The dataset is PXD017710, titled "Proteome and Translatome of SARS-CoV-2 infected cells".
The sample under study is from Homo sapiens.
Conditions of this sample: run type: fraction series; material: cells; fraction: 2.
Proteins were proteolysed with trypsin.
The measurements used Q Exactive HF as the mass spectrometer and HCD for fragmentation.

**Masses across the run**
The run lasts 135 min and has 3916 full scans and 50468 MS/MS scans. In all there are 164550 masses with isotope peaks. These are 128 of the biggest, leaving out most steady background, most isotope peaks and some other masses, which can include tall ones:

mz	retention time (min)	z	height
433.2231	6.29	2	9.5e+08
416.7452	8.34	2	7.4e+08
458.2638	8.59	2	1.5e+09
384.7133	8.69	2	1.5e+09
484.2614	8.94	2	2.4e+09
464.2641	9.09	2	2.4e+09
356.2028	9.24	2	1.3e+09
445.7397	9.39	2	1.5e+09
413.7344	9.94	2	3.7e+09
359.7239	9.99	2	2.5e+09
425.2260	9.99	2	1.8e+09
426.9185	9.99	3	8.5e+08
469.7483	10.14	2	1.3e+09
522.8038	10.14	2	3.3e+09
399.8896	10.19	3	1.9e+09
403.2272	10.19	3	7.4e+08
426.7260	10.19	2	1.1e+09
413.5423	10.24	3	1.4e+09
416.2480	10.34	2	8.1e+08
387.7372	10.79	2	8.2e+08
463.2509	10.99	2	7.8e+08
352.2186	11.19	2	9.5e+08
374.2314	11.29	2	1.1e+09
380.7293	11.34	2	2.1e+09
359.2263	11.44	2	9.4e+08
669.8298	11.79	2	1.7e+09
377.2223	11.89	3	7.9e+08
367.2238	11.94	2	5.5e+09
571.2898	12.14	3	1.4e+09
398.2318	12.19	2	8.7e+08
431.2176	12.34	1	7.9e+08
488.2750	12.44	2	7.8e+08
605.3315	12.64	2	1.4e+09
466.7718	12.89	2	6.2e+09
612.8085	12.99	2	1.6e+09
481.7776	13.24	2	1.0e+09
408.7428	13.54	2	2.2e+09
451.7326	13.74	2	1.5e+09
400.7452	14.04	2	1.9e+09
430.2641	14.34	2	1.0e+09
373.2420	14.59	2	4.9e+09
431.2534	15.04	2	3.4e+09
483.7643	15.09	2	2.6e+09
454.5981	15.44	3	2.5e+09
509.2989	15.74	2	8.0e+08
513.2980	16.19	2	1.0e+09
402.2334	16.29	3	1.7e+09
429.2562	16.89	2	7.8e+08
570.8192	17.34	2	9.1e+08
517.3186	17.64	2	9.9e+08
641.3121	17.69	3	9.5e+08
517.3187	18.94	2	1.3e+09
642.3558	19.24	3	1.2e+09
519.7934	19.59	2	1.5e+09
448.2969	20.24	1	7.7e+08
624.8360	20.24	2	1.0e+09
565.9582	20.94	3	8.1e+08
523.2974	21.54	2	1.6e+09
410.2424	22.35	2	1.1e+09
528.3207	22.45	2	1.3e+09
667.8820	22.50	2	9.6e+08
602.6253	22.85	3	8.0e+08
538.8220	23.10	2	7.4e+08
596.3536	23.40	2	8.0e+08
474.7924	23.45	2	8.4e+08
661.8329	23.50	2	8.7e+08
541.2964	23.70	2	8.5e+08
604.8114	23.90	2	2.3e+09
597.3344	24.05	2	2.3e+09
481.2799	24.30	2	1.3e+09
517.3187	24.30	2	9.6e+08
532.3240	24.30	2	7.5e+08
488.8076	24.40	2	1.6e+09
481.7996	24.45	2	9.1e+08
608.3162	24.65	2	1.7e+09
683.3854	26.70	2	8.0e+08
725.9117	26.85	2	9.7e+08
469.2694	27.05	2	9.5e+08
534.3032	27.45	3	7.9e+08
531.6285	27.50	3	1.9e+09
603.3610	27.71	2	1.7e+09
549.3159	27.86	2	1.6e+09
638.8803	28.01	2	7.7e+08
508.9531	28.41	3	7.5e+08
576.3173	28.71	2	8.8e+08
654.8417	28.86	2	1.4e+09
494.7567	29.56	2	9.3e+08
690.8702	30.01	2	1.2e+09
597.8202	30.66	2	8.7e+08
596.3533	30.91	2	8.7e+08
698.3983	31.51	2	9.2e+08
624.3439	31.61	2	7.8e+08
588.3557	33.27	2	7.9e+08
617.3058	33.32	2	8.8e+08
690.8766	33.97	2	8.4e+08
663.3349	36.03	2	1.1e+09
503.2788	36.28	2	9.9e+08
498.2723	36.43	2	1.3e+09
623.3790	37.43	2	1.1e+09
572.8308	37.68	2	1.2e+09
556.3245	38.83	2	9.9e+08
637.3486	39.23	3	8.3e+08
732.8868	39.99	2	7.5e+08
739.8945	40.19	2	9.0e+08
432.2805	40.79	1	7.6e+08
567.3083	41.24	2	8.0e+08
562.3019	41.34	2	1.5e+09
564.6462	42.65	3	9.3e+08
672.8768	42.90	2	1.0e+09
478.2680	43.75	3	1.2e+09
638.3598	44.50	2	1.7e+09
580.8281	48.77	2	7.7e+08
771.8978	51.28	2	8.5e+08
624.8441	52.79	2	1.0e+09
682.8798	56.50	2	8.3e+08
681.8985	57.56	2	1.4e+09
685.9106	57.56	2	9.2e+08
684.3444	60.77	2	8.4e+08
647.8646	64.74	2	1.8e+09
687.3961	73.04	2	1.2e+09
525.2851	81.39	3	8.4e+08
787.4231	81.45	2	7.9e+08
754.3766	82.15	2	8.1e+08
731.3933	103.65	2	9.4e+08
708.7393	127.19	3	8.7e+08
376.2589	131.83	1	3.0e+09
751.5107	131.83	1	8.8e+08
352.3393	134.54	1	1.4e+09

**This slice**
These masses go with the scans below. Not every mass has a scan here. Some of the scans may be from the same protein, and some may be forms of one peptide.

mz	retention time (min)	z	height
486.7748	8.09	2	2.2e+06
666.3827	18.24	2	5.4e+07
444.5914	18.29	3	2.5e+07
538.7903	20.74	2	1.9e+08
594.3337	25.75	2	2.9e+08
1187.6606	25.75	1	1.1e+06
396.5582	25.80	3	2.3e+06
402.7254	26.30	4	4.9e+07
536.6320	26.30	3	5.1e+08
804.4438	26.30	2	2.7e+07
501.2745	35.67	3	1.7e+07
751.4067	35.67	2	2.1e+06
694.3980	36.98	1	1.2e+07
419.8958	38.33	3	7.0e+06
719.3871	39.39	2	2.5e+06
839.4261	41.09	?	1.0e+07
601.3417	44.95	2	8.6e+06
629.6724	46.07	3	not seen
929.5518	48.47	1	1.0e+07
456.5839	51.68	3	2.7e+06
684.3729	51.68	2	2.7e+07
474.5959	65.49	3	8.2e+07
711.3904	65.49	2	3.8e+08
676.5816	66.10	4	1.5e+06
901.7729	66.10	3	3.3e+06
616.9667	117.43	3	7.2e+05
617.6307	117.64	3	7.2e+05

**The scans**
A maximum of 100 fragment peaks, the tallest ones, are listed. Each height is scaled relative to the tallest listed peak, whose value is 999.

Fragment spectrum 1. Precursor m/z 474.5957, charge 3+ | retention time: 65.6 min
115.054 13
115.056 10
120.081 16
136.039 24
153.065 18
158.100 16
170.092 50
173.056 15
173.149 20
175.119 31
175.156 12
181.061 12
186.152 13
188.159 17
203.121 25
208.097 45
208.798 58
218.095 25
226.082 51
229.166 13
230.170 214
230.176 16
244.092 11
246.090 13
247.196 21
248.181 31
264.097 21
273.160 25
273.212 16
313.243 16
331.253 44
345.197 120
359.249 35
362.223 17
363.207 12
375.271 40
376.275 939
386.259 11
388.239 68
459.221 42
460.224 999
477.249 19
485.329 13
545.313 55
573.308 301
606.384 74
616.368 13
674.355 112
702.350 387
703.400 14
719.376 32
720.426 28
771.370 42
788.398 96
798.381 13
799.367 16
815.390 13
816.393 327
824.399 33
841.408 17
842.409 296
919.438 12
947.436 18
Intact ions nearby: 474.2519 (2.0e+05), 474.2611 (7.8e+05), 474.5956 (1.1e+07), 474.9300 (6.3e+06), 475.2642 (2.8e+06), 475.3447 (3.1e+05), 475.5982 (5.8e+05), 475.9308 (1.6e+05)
Peaks accounted for:
- 376.275: y1
- 606.384: y3
- 720.426: y4
- 345.197: b1
- 460.224: b2
- 573.308: b3
- 702.350: b4
- 816.393: b5
- 947.436: b6
- 359.249: y1-NH3
- 703.400: y4-NH3
- 798.381: b5-H2O
- 799.367: b5-NH3
- 545.313: a3
- 674.355: a4
- 788.398: a5
- 919.438: a6
- 218.095: internal NM-CO
- 226.082: internal EN-H2O
- 244.092: internal EN
- 246.090: internal NM
- 230.170: intact tag
Interpretation: (tmt)-DDIENMVK(tmt)
Estimated probability: 0.99
From: Stress-70 protein, mitochondrial (HSPA9, P38646)

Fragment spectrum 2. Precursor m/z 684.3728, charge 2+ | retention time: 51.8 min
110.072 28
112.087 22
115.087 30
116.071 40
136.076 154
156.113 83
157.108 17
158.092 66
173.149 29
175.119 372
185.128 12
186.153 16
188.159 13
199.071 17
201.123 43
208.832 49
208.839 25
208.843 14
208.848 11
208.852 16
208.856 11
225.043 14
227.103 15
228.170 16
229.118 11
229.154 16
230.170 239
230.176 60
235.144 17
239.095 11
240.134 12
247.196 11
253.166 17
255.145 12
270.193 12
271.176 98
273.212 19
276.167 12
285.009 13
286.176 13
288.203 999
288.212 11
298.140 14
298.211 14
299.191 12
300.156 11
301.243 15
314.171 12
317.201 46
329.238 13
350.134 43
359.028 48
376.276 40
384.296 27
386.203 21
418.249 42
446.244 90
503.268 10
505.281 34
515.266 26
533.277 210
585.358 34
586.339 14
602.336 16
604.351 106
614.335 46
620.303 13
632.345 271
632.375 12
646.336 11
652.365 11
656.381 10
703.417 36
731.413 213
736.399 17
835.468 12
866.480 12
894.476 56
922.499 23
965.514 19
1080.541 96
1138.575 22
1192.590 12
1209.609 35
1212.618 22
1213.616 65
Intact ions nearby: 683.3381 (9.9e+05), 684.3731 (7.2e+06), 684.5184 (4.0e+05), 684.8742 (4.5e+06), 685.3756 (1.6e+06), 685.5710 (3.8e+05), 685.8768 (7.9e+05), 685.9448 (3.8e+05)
Peaks accounted for:
- 175.119: y1
- 288.203: y2
- 736.399: y6
- 835.468: y7
- 922.499: y8
- 317.201: b1
- 446.244: b2
- 533.277: b3
- 632.345: b4
- 731.413: b5
- 894.476: b6
- 965.514: b7
- 1080.541: b8
- 157.108: y1-H2O
- 158.092: y1-NH3
- 270.193: y2-H2O
- 271.176: y2-NH3
- 386.203: y3-NH3
- 620.303: y5-NH3
- 515.266: b3-H2O
- 614.335: b4-H2O
- 418.249: a2
- 505.281: a3
- 604.351: a4
- 703.417: a5
- 866.480: a6
- 201.123: internal DI-CO
- 229.118: internal DI
- 286.176: internal SVV
- 300.156: internal ADI
- 350.134: internal YAD
- 112.087: immonium R-NH3
- 136.076: immonium Y
- 230.170: intact tag
Interpretation: (tmt)-SESVVYADIR
Estimated probability: 0.99
From: Myelin protein zero-like protein 1 (MPZL1, O95297)

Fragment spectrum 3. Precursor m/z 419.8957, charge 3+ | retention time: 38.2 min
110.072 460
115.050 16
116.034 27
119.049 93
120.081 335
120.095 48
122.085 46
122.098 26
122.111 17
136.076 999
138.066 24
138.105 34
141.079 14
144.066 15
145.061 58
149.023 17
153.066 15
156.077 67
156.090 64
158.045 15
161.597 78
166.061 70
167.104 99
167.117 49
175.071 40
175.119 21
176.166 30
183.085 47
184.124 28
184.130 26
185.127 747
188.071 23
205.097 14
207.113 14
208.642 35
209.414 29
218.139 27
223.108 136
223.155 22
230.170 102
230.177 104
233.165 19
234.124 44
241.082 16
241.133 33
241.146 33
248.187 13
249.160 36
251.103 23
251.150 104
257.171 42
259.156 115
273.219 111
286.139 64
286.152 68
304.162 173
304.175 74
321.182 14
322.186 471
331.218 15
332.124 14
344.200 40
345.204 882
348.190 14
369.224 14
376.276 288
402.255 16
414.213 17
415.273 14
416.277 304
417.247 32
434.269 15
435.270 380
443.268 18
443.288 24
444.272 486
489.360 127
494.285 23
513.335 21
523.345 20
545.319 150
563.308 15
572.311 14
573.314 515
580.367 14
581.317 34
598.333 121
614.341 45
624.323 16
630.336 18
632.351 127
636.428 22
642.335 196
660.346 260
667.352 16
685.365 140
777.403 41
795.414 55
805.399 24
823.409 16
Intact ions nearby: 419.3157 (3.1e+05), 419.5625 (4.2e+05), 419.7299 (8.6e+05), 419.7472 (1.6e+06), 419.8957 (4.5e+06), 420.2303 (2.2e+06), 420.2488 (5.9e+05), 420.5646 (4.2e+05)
Peaks accounted for:
- 175.119: y1
- 322.186: y2
- 161.597: y2 2+
- 435.270: y3
- 218.139: y3 2+
- 598.333: y4
- 685.365: y5
- 660.346: b7
- 823.409: b8
- 304.175: y2-H2O
- 667.352: y5-H2O
- 642.335: b7-H2O
- 805.399: b8-H2O
- 414.213: prec-NH3 3+
- 120.081: immonium F
- 136.076: immonium Y
Interpretation: GLGMTLSYLFR
Estimated probability: 0.80
From: NADH dehydrogenase [ubiquinone] iron-sulfur protein 8, mitochondrial (NDUFS8, O00217), if the peptide is right

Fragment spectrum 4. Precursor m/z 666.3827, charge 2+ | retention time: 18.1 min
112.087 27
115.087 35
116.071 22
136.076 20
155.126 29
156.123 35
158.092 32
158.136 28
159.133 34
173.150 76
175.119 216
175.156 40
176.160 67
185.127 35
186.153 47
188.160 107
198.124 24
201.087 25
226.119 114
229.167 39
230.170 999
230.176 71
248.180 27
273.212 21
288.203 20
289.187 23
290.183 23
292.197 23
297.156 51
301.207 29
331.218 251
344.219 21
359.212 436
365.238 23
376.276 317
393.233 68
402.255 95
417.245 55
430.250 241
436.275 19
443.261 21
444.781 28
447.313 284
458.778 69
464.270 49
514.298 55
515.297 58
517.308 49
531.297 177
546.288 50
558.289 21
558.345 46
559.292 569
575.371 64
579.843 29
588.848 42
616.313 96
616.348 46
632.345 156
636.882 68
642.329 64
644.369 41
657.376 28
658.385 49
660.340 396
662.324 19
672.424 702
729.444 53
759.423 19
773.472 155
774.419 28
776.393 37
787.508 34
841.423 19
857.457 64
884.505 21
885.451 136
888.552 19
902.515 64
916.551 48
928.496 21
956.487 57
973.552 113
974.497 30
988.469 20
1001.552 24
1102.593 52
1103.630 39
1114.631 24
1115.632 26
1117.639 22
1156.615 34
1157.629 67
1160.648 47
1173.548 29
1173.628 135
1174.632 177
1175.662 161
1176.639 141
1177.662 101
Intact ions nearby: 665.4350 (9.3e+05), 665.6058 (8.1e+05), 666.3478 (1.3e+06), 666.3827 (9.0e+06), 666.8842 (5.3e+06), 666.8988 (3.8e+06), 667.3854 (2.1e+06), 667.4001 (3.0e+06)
Peaks accounted for:
- 376.276: y1
- 447.313: y2
- 575.371: y3
- 672.424: y4
- 773.472: y5
- 902.515: y6
- 973.552: y7
- 359.212: b1
- 430.250: b2
- 559.292: b3
- 660.340: b4
- 885.451: b6
- 956.487: b7
- 558.345: y3-NH3
- 884.505: y6-H2O
- 642.329: b4-H2O
- 331.218: a1
- 402.255: a2
- 531.297: a3
- 632.345: a4
- 857.457: a6
- 928.496: a7
- 657.376: prec-H2O 2+
- 198.124: internal PQ-CO
- 201.087: internal AE
- 226.119: internal PQ
- 297.156: internal PQA
- 230.170: intact tag
Interpretation: (tmt)-EAETPQAK(tmt)
Estimated probability: 0.99
From: Nucleolar and coiled-body phosphoprotein 1 (NOLC1, Q14978)

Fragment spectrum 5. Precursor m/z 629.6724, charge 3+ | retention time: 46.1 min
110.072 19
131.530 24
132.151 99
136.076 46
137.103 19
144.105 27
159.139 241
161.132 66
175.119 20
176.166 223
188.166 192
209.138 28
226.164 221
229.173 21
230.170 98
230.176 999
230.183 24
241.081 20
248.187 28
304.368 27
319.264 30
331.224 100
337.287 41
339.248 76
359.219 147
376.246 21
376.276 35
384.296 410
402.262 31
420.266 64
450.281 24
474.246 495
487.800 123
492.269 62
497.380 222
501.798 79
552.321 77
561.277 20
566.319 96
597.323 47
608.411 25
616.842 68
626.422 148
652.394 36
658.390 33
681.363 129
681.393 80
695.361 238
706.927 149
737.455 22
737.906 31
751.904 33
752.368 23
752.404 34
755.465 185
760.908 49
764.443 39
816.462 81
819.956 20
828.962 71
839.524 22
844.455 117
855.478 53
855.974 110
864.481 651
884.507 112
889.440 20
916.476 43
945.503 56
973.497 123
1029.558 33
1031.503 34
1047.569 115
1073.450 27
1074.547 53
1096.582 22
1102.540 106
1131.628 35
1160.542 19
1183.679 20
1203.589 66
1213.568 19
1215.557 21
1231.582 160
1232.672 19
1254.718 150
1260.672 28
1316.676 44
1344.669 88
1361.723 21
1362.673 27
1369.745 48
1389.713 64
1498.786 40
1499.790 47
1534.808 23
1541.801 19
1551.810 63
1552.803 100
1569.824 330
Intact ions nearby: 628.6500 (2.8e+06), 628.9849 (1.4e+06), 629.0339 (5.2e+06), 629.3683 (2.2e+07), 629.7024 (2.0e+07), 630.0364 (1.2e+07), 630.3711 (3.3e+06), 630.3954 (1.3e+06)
Peaks accounted for: none made
Interpretation: no reliable match

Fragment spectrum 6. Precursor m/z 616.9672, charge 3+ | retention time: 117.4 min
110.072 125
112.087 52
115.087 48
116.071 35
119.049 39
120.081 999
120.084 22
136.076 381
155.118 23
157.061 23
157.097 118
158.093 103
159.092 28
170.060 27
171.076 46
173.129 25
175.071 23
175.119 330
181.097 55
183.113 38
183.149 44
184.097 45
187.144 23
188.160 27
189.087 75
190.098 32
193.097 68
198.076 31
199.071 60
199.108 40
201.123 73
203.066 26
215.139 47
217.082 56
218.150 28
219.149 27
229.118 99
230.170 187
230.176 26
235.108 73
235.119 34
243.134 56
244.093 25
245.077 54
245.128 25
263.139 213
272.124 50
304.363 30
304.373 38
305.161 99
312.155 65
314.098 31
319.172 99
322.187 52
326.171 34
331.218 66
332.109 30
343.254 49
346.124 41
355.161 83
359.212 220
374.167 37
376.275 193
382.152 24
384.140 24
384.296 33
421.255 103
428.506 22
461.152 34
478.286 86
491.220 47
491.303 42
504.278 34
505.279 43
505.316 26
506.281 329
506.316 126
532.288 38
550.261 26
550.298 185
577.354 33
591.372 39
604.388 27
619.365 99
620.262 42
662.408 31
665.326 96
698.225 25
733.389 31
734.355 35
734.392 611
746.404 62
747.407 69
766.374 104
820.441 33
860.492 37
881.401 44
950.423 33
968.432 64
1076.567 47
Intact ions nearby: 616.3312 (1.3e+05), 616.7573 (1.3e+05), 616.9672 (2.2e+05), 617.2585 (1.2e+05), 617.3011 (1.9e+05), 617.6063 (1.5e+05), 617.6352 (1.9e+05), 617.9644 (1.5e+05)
Peaks accounted for:
- 175.119: y1
- 322.187: y2
- 421.255: y3
- 550.298: y4
- 665.326: y5
- 766.374: y6
- 881.401: y7
- 968.432: y8
- 359.212: b1
- 506.281: b2
- 619.365: b3
- 734.392: b4
- 158.093: y1-NH3
- 305.161: y2-NH3
- 532.288: y4-H2O
- 950.423: y8-H2O
- 331.218: a1
- 478.286: a2
- 591.372: a3
- 175.071: internal SD-CO
- 189.087: internal DT-CO
- 199.071: internal DT-H2O
- 201.123: internal ID-CO
- 203.066: internal SD
- 217.082: internal DT
- 229.118: internal ID
- 235.108: internal FS
- 245.077: internal DE
- 314.098: internal DTD-H2O
- 332.109: internal DTD
- 346.124: internal TDE
- 461.152: internal DTDE
- 112.087: immonium R-NH3
- 120.081: immonium F
- 230.170: intact tag
Interpretation: (tmt)-EFIDFSDTDEVFR
Estimated probability: 0.99
From: Exportin-4 (XPO4, Q9C0E2)

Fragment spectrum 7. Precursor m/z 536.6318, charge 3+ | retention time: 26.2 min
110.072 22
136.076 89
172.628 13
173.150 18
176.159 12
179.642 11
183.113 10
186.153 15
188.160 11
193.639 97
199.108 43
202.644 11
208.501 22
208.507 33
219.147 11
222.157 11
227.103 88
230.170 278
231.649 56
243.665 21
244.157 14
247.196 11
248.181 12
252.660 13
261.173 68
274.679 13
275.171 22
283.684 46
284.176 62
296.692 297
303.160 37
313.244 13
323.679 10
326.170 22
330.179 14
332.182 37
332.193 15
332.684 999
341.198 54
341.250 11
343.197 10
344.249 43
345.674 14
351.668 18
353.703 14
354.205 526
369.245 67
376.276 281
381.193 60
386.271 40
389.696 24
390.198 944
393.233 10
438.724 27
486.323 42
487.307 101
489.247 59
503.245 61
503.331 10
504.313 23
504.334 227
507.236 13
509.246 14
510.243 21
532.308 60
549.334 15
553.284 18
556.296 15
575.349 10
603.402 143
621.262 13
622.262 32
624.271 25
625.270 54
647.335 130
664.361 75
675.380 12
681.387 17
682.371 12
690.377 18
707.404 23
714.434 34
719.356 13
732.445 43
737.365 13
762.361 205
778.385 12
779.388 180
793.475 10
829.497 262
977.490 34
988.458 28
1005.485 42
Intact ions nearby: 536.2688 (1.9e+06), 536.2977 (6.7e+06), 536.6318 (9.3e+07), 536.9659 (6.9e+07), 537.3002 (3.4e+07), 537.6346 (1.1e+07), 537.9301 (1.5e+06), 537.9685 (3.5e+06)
Peaks accounted for:
- 376.276: y1
- 504.334: y2
- 603.402: y3
- 732.445: y4
- 829.497: y5
- 386.271: b1
- 193.639: b1 2+
- 549.334: b2
- 275.171: b2 2+
- 664.361: b3
- 332.684: b3 2+
- 779.388: b4
- 390.198: b4 2+
- 438.724: b5 2+
- 1005.485: b6
- 503.245: b6 2+
- 486.323: y2-H2O
- 487.307: y2-NH3
- 244.157: y2-NH3 2+
- 714.434: y4-H2O
- 532.308: b2-NH3
- 647.335: b3-NH3
- 323.679: b3-H2O 2+
- 762.361: b4-NH3
- 381.193: b4-H2O 2+
- 988.458: b6-NH3
- 977.490: a6
- 199.108: internal PE-CO
- 227.103: internal PE
- 326.170: internal PEV
- 136.076: immonium Y
- 230.170: intact tag
Interpretation: (tmt)-RYDDPEVQK(tmt)
Estimated probability: 0.99
From: Stress-70 protein, mitochondrial (HSPA9, P38646)

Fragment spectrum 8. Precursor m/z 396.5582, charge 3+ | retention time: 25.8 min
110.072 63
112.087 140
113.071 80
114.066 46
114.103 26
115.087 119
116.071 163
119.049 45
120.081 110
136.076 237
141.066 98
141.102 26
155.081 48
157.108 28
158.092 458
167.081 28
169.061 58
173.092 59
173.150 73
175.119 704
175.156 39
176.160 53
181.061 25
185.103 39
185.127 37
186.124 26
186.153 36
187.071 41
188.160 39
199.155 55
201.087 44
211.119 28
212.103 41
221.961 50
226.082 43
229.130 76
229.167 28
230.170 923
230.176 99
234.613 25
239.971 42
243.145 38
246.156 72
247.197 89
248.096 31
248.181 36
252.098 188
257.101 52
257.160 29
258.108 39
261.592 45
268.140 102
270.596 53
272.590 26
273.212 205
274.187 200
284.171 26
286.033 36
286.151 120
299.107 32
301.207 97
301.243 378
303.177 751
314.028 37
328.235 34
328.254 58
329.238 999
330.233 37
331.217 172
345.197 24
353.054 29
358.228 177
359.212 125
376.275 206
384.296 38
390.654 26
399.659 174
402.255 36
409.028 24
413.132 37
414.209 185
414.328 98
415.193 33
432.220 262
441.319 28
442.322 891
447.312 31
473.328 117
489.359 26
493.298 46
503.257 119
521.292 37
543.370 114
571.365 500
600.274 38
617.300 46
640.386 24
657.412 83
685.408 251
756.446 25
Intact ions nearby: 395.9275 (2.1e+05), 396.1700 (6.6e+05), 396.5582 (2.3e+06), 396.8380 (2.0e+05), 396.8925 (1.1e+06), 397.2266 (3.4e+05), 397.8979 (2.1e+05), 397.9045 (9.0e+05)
Peaks accounted for:
- 175.119: y1
- 246.156: y2
- 303.177: y3
- 432.220: y4
- 503.257: y5
- 617.300: y6
- 329.238: b1
- 442.322: b2
- 571.365: b3
- 685.408: b4
- 756.446: b5
- 157.108: y1-H2O
- 158.092: y1-NH3
- 229.130: y2-NH3
- 286.151: y3-NH3
- 414.209: y4-H2O
- 415.193: y4-NH3
- 600.274: y6-NH3
- 301.243: a1
- 414.328: a2
- 543.370: a3
- 657.412: a4
- 169.061: internal EG-H2O
- 173.092: internal AE-CO
- 187.071: internal EG
- 201.087: internal AE
- 258.108: internal AEG
- 112.087: immonium R-NH3
- 230.170: intact tag
Interpretation: (tmt)-VLENAEGAR
Estimated probability: 0.99
From: Stress-70 protein, mitochondrial (HSPA9, P38646)

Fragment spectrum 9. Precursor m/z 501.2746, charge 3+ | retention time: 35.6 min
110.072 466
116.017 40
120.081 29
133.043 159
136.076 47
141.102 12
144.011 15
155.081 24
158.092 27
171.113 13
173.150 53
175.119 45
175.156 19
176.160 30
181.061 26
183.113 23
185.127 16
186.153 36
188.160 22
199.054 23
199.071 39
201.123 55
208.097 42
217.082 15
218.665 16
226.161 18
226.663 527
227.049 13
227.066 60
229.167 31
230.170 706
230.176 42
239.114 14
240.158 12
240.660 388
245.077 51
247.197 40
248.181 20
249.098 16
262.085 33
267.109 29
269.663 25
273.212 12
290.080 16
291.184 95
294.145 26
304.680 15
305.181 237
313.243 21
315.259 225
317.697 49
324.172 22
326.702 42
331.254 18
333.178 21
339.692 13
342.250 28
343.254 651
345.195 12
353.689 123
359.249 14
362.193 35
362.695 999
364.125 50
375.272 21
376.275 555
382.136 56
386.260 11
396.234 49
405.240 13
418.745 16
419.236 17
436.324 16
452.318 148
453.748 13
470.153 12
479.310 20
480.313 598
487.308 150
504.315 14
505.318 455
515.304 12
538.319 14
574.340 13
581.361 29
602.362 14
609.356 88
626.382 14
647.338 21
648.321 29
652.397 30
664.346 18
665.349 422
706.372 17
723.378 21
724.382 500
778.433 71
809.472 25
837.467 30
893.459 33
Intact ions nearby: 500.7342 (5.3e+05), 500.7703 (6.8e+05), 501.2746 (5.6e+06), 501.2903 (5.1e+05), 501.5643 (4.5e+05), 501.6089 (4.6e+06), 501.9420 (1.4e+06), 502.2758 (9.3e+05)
Peaks accounted for:
- 376.275: y1
- 505.318: y2
- 665.349: y3
- 333.178: y3 2+
- 778.433: y4
- 893.459: y5
- 343.254: b1
- 480.313: b2
- 240.660: b2 2+
- 609.356: b3
- 305.181: b3 2+
- 724.382: b4
- 362.695: b4 2+
- 837.467: b5
- 419.236: b5 2+
- 359.249: y1-NH3
- 487.308: y2-H2O
- 647.338: y3-H2O
- 648.321: y3-NH3
- 324.172: y3-H2O 2+
- 706.372: b4-H2O
- 353.689: b4-H2O 2+
- 315.259: a1
- 452.318: a2
- 581.361: a3
- 809.472: a5
- 217.082: internal ED-CO
- 227.066: internal ED-H2O
- 239.114: internal HE-CO
- 245.077: internal ED
- 249.098: internal HE-H2O
- 262.085: internal C(cam)E-CO
- 267.109: internal HE
- 290.080: internal C(cam)E
- 364.125: internal HED-H2O
- 382.136: internal HED
- 110.072: immonium H
- 133.043: immonium C(cam)
- 230.170: intact tag
Interpretation: (tmt)-LHEDLC(cam)EK(tmt)
Estimated probability: 0.99
From: Leucine-rich repeat-containing protein 47 (LRRC47, Q8N1G4)

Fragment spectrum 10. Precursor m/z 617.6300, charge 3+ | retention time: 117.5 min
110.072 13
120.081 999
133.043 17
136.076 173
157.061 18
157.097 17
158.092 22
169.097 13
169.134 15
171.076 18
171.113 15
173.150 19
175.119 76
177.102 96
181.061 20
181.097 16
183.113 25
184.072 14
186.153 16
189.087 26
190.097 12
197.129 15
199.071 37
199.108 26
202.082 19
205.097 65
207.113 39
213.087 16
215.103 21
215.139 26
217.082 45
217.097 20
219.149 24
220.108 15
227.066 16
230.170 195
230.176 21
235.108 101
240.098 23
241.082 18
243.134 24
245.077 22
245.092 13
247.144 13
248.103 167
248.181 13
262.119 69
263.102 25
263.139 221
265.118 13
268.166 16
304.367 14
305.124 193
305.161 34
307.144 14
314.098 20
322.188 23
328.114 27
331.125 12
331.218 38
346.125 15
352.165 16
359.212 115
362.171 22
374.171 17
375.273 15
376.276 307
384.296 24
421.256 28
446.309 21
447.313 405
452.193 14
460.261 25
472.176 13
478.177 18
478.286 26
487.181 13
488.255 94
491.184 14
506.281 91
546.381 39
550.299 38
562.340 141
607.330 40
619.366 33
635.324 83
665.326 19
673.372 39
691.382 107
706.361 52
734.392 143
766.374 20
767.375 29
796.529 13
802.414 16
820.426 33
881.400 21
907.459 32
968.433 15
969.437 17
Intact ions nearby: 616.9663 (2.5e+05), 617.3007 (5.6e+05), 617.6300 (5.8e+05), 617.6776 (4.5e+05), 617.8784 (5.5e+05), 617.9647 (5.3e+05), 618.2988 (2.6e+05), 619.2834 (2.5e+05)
Peaks accounted for:
- 175.119: y1
- 322.188: y2
- 421.256: y3
- 550.299: y4
- 665.326: y5
- 766.374: y6
- 881.400: y7
- 968.433: y8
- 359.212: b1
- 506.281: b2
- 619.366: b3
- 734.392: b4
- 158.092: y1-NH3
- 305.161: y2-NH3
- 331.218: a1
- 478.286: a2
- 328.114: internal TDE-H2O
- 346.125: internal TDE
- 120.081: immonium F
- 230.170: intact tag
- 767.375: y6 13C
- 969.437: y8 13C
Interpretation: (tmt)-EFIDFSDTDEVFR as its M+2 isotope
Estimated probability: 0.90
From: Exportin-4 (XPO4, Q9C0E2)

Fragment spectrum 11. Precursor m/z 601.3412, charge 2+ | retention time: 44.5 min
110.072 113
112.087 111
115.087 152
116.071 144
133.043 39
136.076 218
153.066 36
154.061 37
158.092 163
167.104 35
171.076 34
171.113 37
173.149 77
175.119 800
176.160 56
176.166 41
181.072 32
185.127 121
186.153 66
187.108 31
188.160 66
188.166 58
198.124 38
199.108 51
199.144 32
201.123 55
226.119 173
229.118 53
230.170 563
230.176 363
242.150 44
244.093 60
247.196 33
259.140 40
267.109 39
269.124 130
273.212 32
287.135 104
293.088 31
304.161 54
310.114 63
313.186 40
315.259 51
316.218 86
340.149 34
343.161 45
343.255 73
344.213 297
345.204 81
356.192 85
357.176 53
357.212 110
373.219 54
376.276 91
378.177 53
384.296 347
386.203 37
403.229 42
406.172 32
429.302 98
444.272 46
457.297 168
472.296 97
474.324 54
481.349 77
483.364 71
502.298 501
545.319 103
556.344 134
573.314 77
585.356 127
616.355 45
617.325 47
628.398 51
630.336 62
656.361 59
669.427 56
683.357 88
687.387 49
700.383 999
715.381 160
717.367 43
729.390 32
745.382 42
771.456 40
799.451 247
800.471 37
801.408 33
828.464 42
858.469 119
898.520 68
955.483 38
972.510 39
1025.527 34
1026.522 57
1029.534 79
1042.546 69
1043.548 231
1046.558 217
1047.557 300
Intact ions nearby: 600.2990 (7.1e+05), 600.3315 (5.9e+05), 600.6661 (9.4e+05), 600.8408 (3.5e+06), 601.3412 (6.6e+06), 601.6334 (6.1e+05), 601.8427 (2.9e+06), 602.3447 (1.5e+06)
Peaks accounted for:
- 175.119: y1
- 304.161: y2
- 403.229: y3
- 502.298: y4
- 617.325: y5
- 745.382: y6
- 858.469: y7
- 344.213: b1
- 457.297: b2
- 585.356: b3
- 700.383: b4
- 799.451: b5
- 898.520: b6
- 158.092: y1-NH3
- 287.135: y2-NH3
- 386.203: y3-NH3
- 683.357: b4-NH3
- 316.218: a1
- 429.302: a2
- 771.456: a5
- 343.161: internal QDV
- 357.176: internal LQD
- 112.087: immonium R-NH3
- 230.170: intact tag
Interpretation: (tmt)-NLQDVVER
Estimated probability: 0.99
From: DNA ligase 3 (LIG3, P49916)

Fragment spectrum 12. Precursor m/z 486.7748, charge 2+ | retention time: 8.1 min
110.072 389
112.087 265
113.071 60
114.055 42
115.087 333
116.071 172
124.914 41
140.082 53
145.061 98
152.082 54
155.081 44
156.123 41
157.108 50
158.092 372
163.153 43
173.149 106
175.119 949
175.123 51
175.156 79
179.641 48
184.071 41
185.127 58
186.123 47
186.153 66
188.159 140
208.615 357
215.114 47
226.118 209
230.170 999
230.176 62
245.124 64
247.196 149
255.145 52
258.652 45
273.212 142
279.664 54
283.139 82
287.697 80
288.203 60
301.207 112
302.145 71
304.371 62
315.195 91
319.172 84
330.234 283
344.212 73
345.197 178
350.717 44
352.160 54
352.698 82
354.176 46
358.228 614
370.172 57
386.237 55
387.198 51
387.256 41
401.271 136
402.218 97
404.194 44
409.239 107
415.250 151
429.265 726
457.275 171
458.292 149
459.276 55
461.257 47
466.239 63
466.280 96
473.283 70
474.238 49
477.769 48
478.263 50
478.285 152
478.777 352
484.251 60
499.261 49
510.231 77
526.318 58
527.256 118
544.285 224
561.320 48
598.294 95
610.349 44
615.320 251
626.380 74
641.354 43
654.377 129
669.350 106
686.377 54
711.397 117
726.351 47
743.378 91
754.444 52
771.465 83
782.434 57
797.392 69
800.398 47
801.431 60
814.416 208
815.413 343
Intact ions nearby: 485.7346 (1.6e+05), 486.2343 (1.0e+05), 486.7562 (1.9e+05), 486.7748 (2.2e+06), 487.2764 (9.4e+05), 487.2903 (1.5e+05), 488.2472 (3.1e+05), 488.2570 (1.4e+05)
Peaks accounted for:
- 175.119: y1
- 319.172: y3
- 544.285: y5
- 615.320: y6
- 358.228: b1
- 429.265: b2
- 526.318: b3
- 654.377: b4
- 711.397: b5
- 157.108: y1-H2O
- 158.092: y1-NH3
- 245.124: y2-NH3
- 302.145: y3-NH3
- 215.114: y4-H2O 2+
- 527.256: y5-NH3
- 598.294: y6-NH3
- 330.234: a1
- 401.271: a2
- 626.380: a4
- 477.769: prec-H2O 2+
- 478.263: prec-NH3 2+
- 283.139: internal PQG
- 354.176: internal APQG
- 370.172: internal PQGS
- 112.087: immonium R-NH3
- 230.170: intact tag
Interpretation: (tmt)-QAPQGSR
Estimated probability: 0.95
From: Nucleolar and coiled-body phosphoprotein 1 (NOLC1, Q14978)

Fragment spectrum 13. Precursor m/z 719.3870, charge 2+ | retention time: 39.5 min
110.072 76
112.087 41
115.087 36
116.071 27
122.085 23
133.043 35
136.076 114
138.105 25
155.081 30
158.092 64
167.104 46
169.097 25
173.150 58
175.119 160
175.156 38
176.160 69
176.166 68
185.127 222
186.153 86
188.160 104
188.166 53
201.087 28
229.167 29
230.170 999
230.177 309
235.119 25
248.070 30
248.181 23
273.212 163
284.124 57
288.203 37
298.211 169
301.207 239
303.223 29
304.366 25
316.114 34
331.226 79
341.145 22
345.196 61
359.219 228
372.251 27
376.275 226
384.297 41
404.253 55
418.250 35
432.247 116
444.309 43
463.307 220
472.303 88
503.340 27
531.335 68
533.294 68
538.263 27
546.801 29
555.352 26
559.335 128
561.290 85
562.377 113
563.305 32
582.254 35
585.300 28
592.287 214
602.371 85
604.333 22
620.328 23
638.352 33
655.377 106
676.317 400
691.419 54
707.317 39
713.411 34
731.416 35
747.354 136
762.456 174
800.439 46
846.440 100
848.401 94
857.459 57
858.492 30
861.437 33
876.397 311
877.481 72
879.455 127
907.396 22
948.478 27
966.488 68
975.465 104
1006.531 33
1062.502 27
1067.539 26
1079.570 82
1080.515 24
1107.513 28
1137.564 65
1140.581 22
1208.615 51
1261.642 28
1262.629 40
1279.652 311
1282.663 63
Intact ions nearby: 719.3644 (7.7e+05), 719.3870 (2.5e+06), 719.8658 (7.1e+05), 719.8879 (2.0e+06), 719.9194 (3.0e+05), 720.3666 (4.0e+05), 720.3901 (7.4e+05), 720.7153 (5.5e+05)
Peaks accounted for:
- 376.275: y1
- 463.307: y2
- 562.377: y3
- 691.419: y4
- 762.456: y5
- 877.481: y6
- 1006.531: y7
- 1137.564: y8
- 301.207: b1
- 432.247: b2
- 561.290: b3
- 676.317: b4
- 747.354: b5
- 876.397: b6
- 975.465: b7
- 1062.502: b8
- 273.212: a1
- 404.253: a2
- 533.294: a3
- 848.401: a6
- 316.114: internal Q(deam)DA
- 230.170: intact tag
Interpretation: (tmt)-AMQ(deam)DAEVSK(tmt)
Estimated probability: 0.99
From: Stress-70 protein, mitochondrial (HSPA9, P38646)

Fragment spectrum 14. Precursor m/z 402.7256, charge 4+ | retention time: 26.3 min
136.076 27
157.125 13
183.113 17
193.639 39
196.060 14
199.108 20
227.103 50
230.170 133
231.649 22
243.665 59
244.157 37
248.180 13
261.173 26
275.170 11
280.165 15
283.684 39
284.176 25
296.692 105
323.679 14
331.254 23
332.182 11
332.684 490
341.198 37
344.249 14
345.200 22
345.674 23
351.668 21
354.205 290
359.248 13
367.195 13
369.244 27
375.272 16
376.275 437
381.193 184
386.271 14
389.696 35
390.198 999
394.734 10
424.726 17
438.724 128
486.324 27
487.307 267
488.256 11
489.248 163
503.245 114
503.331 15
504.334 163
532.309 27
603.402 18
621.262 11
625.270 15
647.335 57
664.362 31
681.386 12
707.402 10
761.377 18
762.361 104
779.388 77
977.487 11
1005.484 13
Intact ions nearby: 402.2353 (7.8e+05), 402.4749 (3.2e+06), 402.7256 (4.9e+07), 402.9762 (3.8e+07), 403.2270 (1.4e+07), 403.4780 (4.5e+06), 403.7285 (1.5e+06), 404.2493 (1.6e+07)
Same neutral mass as scan 7, in a different charge state and at about the same time. Shared peaks include scan 7's b4, b4 2+, b5 2+, b6, b6 2+, y1, y2 and y3.
Peaks accounted for:
- 376.275: y1
- 504.334: y2
- 603.402: y3
- 386.271: b1
- 193.639: b1 2+
- 275.170: b2 2+
- 664.362: b3
- 332.684: b3 2+
- 779.388: b4
- 390.198: b4 2+
- 438.724: b5 2+
- 1005.484: b6
- 503.245: b6 2+
- 359.248: y1-NH3
- 486.324: y2-H2O
- 487.307: y2-NH3
- 244.157: y2-NH3 2+
- 532.309: b2-NH3
- 647.335: b3-NH3
- 323.679: b3-H2O 2+
- 761.377: b4-H2O
- 762.361: b4-NH3
- 381.193: b4-H2O 2+
- 977.487: a6
- 199.108: internal PE-CO
- 227.103: internal PE
- 136.076: immonium Y
- 230.170: intact tag
Interpretation: (tmt)-RYDDPEVQK(tmt)
Estimated probability: 0.99
From: Stress-70 protein, mitochondrial (HSPA9, P38646)

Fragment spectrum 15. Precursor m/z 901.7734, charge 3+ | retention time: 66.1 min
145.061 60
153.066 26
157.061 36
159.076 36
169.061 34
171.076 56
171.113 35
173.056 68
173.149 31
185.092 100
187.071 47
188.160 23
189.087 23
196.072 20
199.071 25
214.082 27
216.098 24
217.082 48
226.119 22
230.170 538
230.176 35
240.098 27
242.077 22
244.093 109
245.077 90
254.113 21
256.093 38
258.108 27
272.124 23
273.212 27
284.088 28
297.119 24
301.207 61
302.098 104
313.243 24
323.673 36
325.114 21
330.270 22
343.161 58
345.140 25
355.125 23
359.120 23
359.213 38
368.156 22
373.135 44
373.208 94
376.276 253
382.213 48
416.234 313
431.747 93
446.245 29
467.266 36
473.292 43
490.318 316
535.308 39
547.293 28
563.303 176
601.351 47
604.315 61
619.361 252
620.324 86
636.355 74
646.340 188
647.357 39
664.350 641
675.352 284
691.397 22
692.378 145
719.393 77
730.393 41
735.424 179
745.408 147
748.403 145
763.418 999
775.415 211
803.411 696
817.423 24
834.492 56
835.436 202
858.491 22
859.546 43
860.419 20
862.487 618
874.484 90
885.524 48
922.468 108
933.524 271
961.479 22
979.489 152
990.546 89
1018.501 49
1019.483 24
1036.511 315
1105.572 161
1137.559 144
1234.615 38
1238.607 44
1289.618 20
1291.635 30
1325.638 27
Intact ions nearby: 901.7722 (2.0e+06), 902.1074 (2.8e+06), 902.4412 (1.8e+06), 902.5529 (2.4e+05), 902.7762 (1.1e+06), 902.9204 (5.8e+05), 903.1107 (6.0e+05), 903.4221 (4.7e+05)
Peaks accounted for:
- 376.276: y1
- 490.318: y2
- 619.361: y3
- 748.403: y4
- 835.436: y5
- 922.468: y6
- 979.489: y7
- 1036.511: y8
- 1137.559: y9
- 1238.607: y10
- 1325.638: y11
- 301.207: b1
- 416.234: b2
- 563.303: b3
- 664.350: b4
- 763.418: b5
- 862.487: b6
- 933.524: b7
- 990.546: b8
- 1105.572: b9
- 1234.615: b10
- 1291.635: b11
- 473.292: y2-NH3
- 601.351: y3-H2O
- 730.393: y4-H2O
- 817.423: y5-H2O
- 961.479: y7-H2O
- 1018.501: y8-H2O
- 1019.483: y8-NH3
- 646.340: b4-H2O
- 745.408: b5-H2O
- 273.212: a1
- 535.308: a3
- 636.355: a4
- 735.424: a5
- 834.492: a6
- 145.061: internal GS
- 159.076: internal TG
- 169.061: internal EG-H2O
- 171.076: internal ST-H2O
- 171.113: internal VA
- 173.056: internal GD
- 187.071: internal EG
- 189.087: internal ST
- 199.071: internal SE-H2O
- 216.098: internal TGG
- 217.082: internal SE
- 244.093: internal EN
- 245.077: internal DE
- 284.088: internal GDE-H2O
- 302.098: internal GDE
- 343.161: internal VAGD
- 355.125: internal EEN-H2O
- 359.120: internal GDEG
- 373.135: internal EEN
- 230.170: intact tag
Interpretation: (tmt)-ADFTVVAGDEGSSTTGGSSEENK(tmt)
Estimated probability: 0.99
From: DNA ligase 3 (LIG3, P49916)

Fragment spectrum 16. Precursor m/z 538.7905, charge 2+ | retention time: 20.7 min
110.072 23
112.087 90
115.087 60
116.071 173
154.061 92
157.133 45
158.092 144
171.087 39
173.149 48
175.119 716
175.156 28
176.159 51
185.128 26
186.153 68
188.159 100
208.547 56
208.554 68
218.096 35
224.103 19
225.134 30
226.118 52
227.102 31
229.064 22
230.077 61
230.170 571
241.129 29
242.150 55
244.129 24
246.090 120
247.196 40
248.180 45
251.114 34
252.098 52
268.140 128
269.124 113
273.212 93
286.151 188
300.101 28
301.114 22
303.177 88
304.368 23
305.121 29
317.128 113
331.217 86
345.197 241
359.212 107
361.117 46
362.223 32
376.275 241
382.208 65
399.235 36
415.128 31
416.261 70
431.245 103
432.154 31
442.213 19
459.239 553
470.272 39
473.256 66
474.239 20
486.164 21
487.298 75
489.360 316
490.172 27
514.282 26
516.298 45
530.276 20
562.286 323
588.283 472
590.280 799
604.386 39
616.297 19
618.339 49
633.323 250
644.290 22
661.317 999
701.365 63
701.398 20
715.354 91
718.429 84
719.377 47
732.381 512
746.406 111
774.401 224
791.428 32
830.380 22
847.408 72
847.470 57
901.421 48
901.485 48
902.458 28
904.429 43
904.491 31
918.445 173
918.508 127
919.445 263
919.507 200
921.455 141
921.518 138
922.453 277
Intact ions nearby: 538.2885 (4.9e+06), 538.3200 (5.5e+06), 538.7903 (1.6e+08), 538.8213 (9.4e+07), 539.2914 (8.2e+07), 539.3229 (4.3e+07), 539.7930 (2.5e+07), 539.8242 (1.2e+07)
Peaks accounted for:
- 175.119: y1
- 303.177: y2
- 416.261: y3
- 487.298: y4
- 618.339: y5
- 732.381: y6
- 345.197: b1
- 459.239: b2
- 590.280: b3
- 661.317: b4
- 774.401: b5
- 902.458: b6
- 158.092: y1-NH3
- 286.151: y2-NH3
- 399.235: y3-NH3
- 470.272: y4-NH3
- 715.354: y6-NH3
- 442.213: b2-NH3
- 644.290: b4-NH3
- 431.245: a2
- 562.286: a3
- 633.323: a4
- 746.406: a5
- 530.276: prec-NH3 2+
- 157.133: internal AL-CO
- 185.128: internal AL
- 218.096: internal NM-CO
- 242.150: internal LQ
- 246.090: internal NM
- 317.128: internal NMA
- 112.087: immonium R-NH3
- 230.170: intact tag
Interpretation: (tmt)-DNMALQR
Estimated probability: 0.99
From: Stress-70 protein, mitochondrial (HSPA9, P38646)

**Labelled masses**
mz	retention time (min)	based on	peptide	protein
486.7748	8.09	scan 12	(tmt)-QAPQGSR	NOLC1
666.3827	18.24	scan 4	(tmt)-EAETPQAK(tmt)	NOLC1
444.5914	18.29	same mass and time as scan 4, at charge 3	(tmt)-EAETPQAK(tmt)	NOLC1
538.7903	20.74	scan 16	(tmt)-DNMALQR	HSPA9
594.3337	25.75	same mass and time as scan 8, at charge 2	(tmt)-VLENAEGAR	HSPA9
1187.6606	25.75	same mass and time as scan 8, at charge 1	(tmt)-VLENAEGAR	HSPA9
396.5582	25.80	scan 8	(tmt)-VLENAEGAR	HSPA9
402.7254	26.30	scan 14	(tmt)-RYDDPEVQK(tmt)	HSPA9
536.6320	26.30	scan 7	(tmt)-RYDDPEVQK(tmt)	HSPA9
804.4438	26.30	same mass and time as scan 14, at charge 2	(tmt)-RYDDPEVQK(tmt)	HSPA9
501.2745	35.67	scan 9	(tmt)-LHEDLC(cam)EK(tmt)	LRRC47
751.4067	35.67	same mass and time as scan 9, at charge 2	(tmt)-LHEDLC(cam)EK(tmt)	LRRC47
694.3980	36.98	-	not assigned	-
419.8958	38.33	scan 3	GLGMTLSYLFR (uncertain)	NDUFS8, if the peptide is right
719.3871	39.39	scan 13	(tmt)-AMQ(deam)DAEVSK(tmt)	HSPA9
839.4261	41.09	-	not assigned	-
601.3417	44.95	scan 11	(tmt)-NLQDVVER	LIG3
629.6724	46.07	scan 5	not assigned	-
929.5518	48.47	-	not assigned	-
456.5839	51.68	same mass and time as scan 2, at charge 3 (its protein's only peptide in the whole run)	(tmt)-SESVVYADIR	MPZL1 (rests on one peptide)
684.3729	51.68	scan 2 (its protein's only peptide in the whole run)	(tmt)-SESVVYADIR	MPZL1 (rests on one peptide)
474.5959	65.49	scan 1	(tmt)-DDIENMVK(tmt)	HSPA9
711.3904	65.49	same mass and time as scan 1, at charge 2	(tmt)-DDIENMVK(tmt)	HSPA9
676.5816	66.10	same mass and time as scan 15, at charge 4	(tmt)-ADFTVVAGDEGSSTTGGSSEENK(tmt)	LIG3
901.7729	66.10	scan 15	(tmt)-ADFTVVAGDEGSSTTGGSSEENK(tmt)	LIG3
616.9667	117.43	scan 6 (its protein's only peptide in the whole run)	(tmt)-EFIDFSDTDEVFR	XPO4 (rests on one peptide)
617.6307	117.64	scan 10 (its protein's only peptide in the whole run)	(tmt)-EFIDFSDTDEVFR as its M+2 isotope	XPO4 (rests on one peptide)

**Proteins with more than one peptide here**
- Scans 1, 7, 8, 13, 14 and 16: 5 peptides of Stress-70 protein, mitochondrial (HSPA9, P38646). These scans cover residues 77-85, 127-135, 301-307, 369-377 and 556-563 of its 679 residues.
- Scans 4 and 12: 2 peptides of Nucleolar and coiled-body phosphoprotein 1 (NOLC1, Q14978). These scans cover residues 461-467 and 594-601 of its 699 residues.
- Scans 11 and 15: 2 peptides of DNA ligase 3 (LIG3, P49916). These scans cover residues 446-453 and 836-858 of its 1009 residues.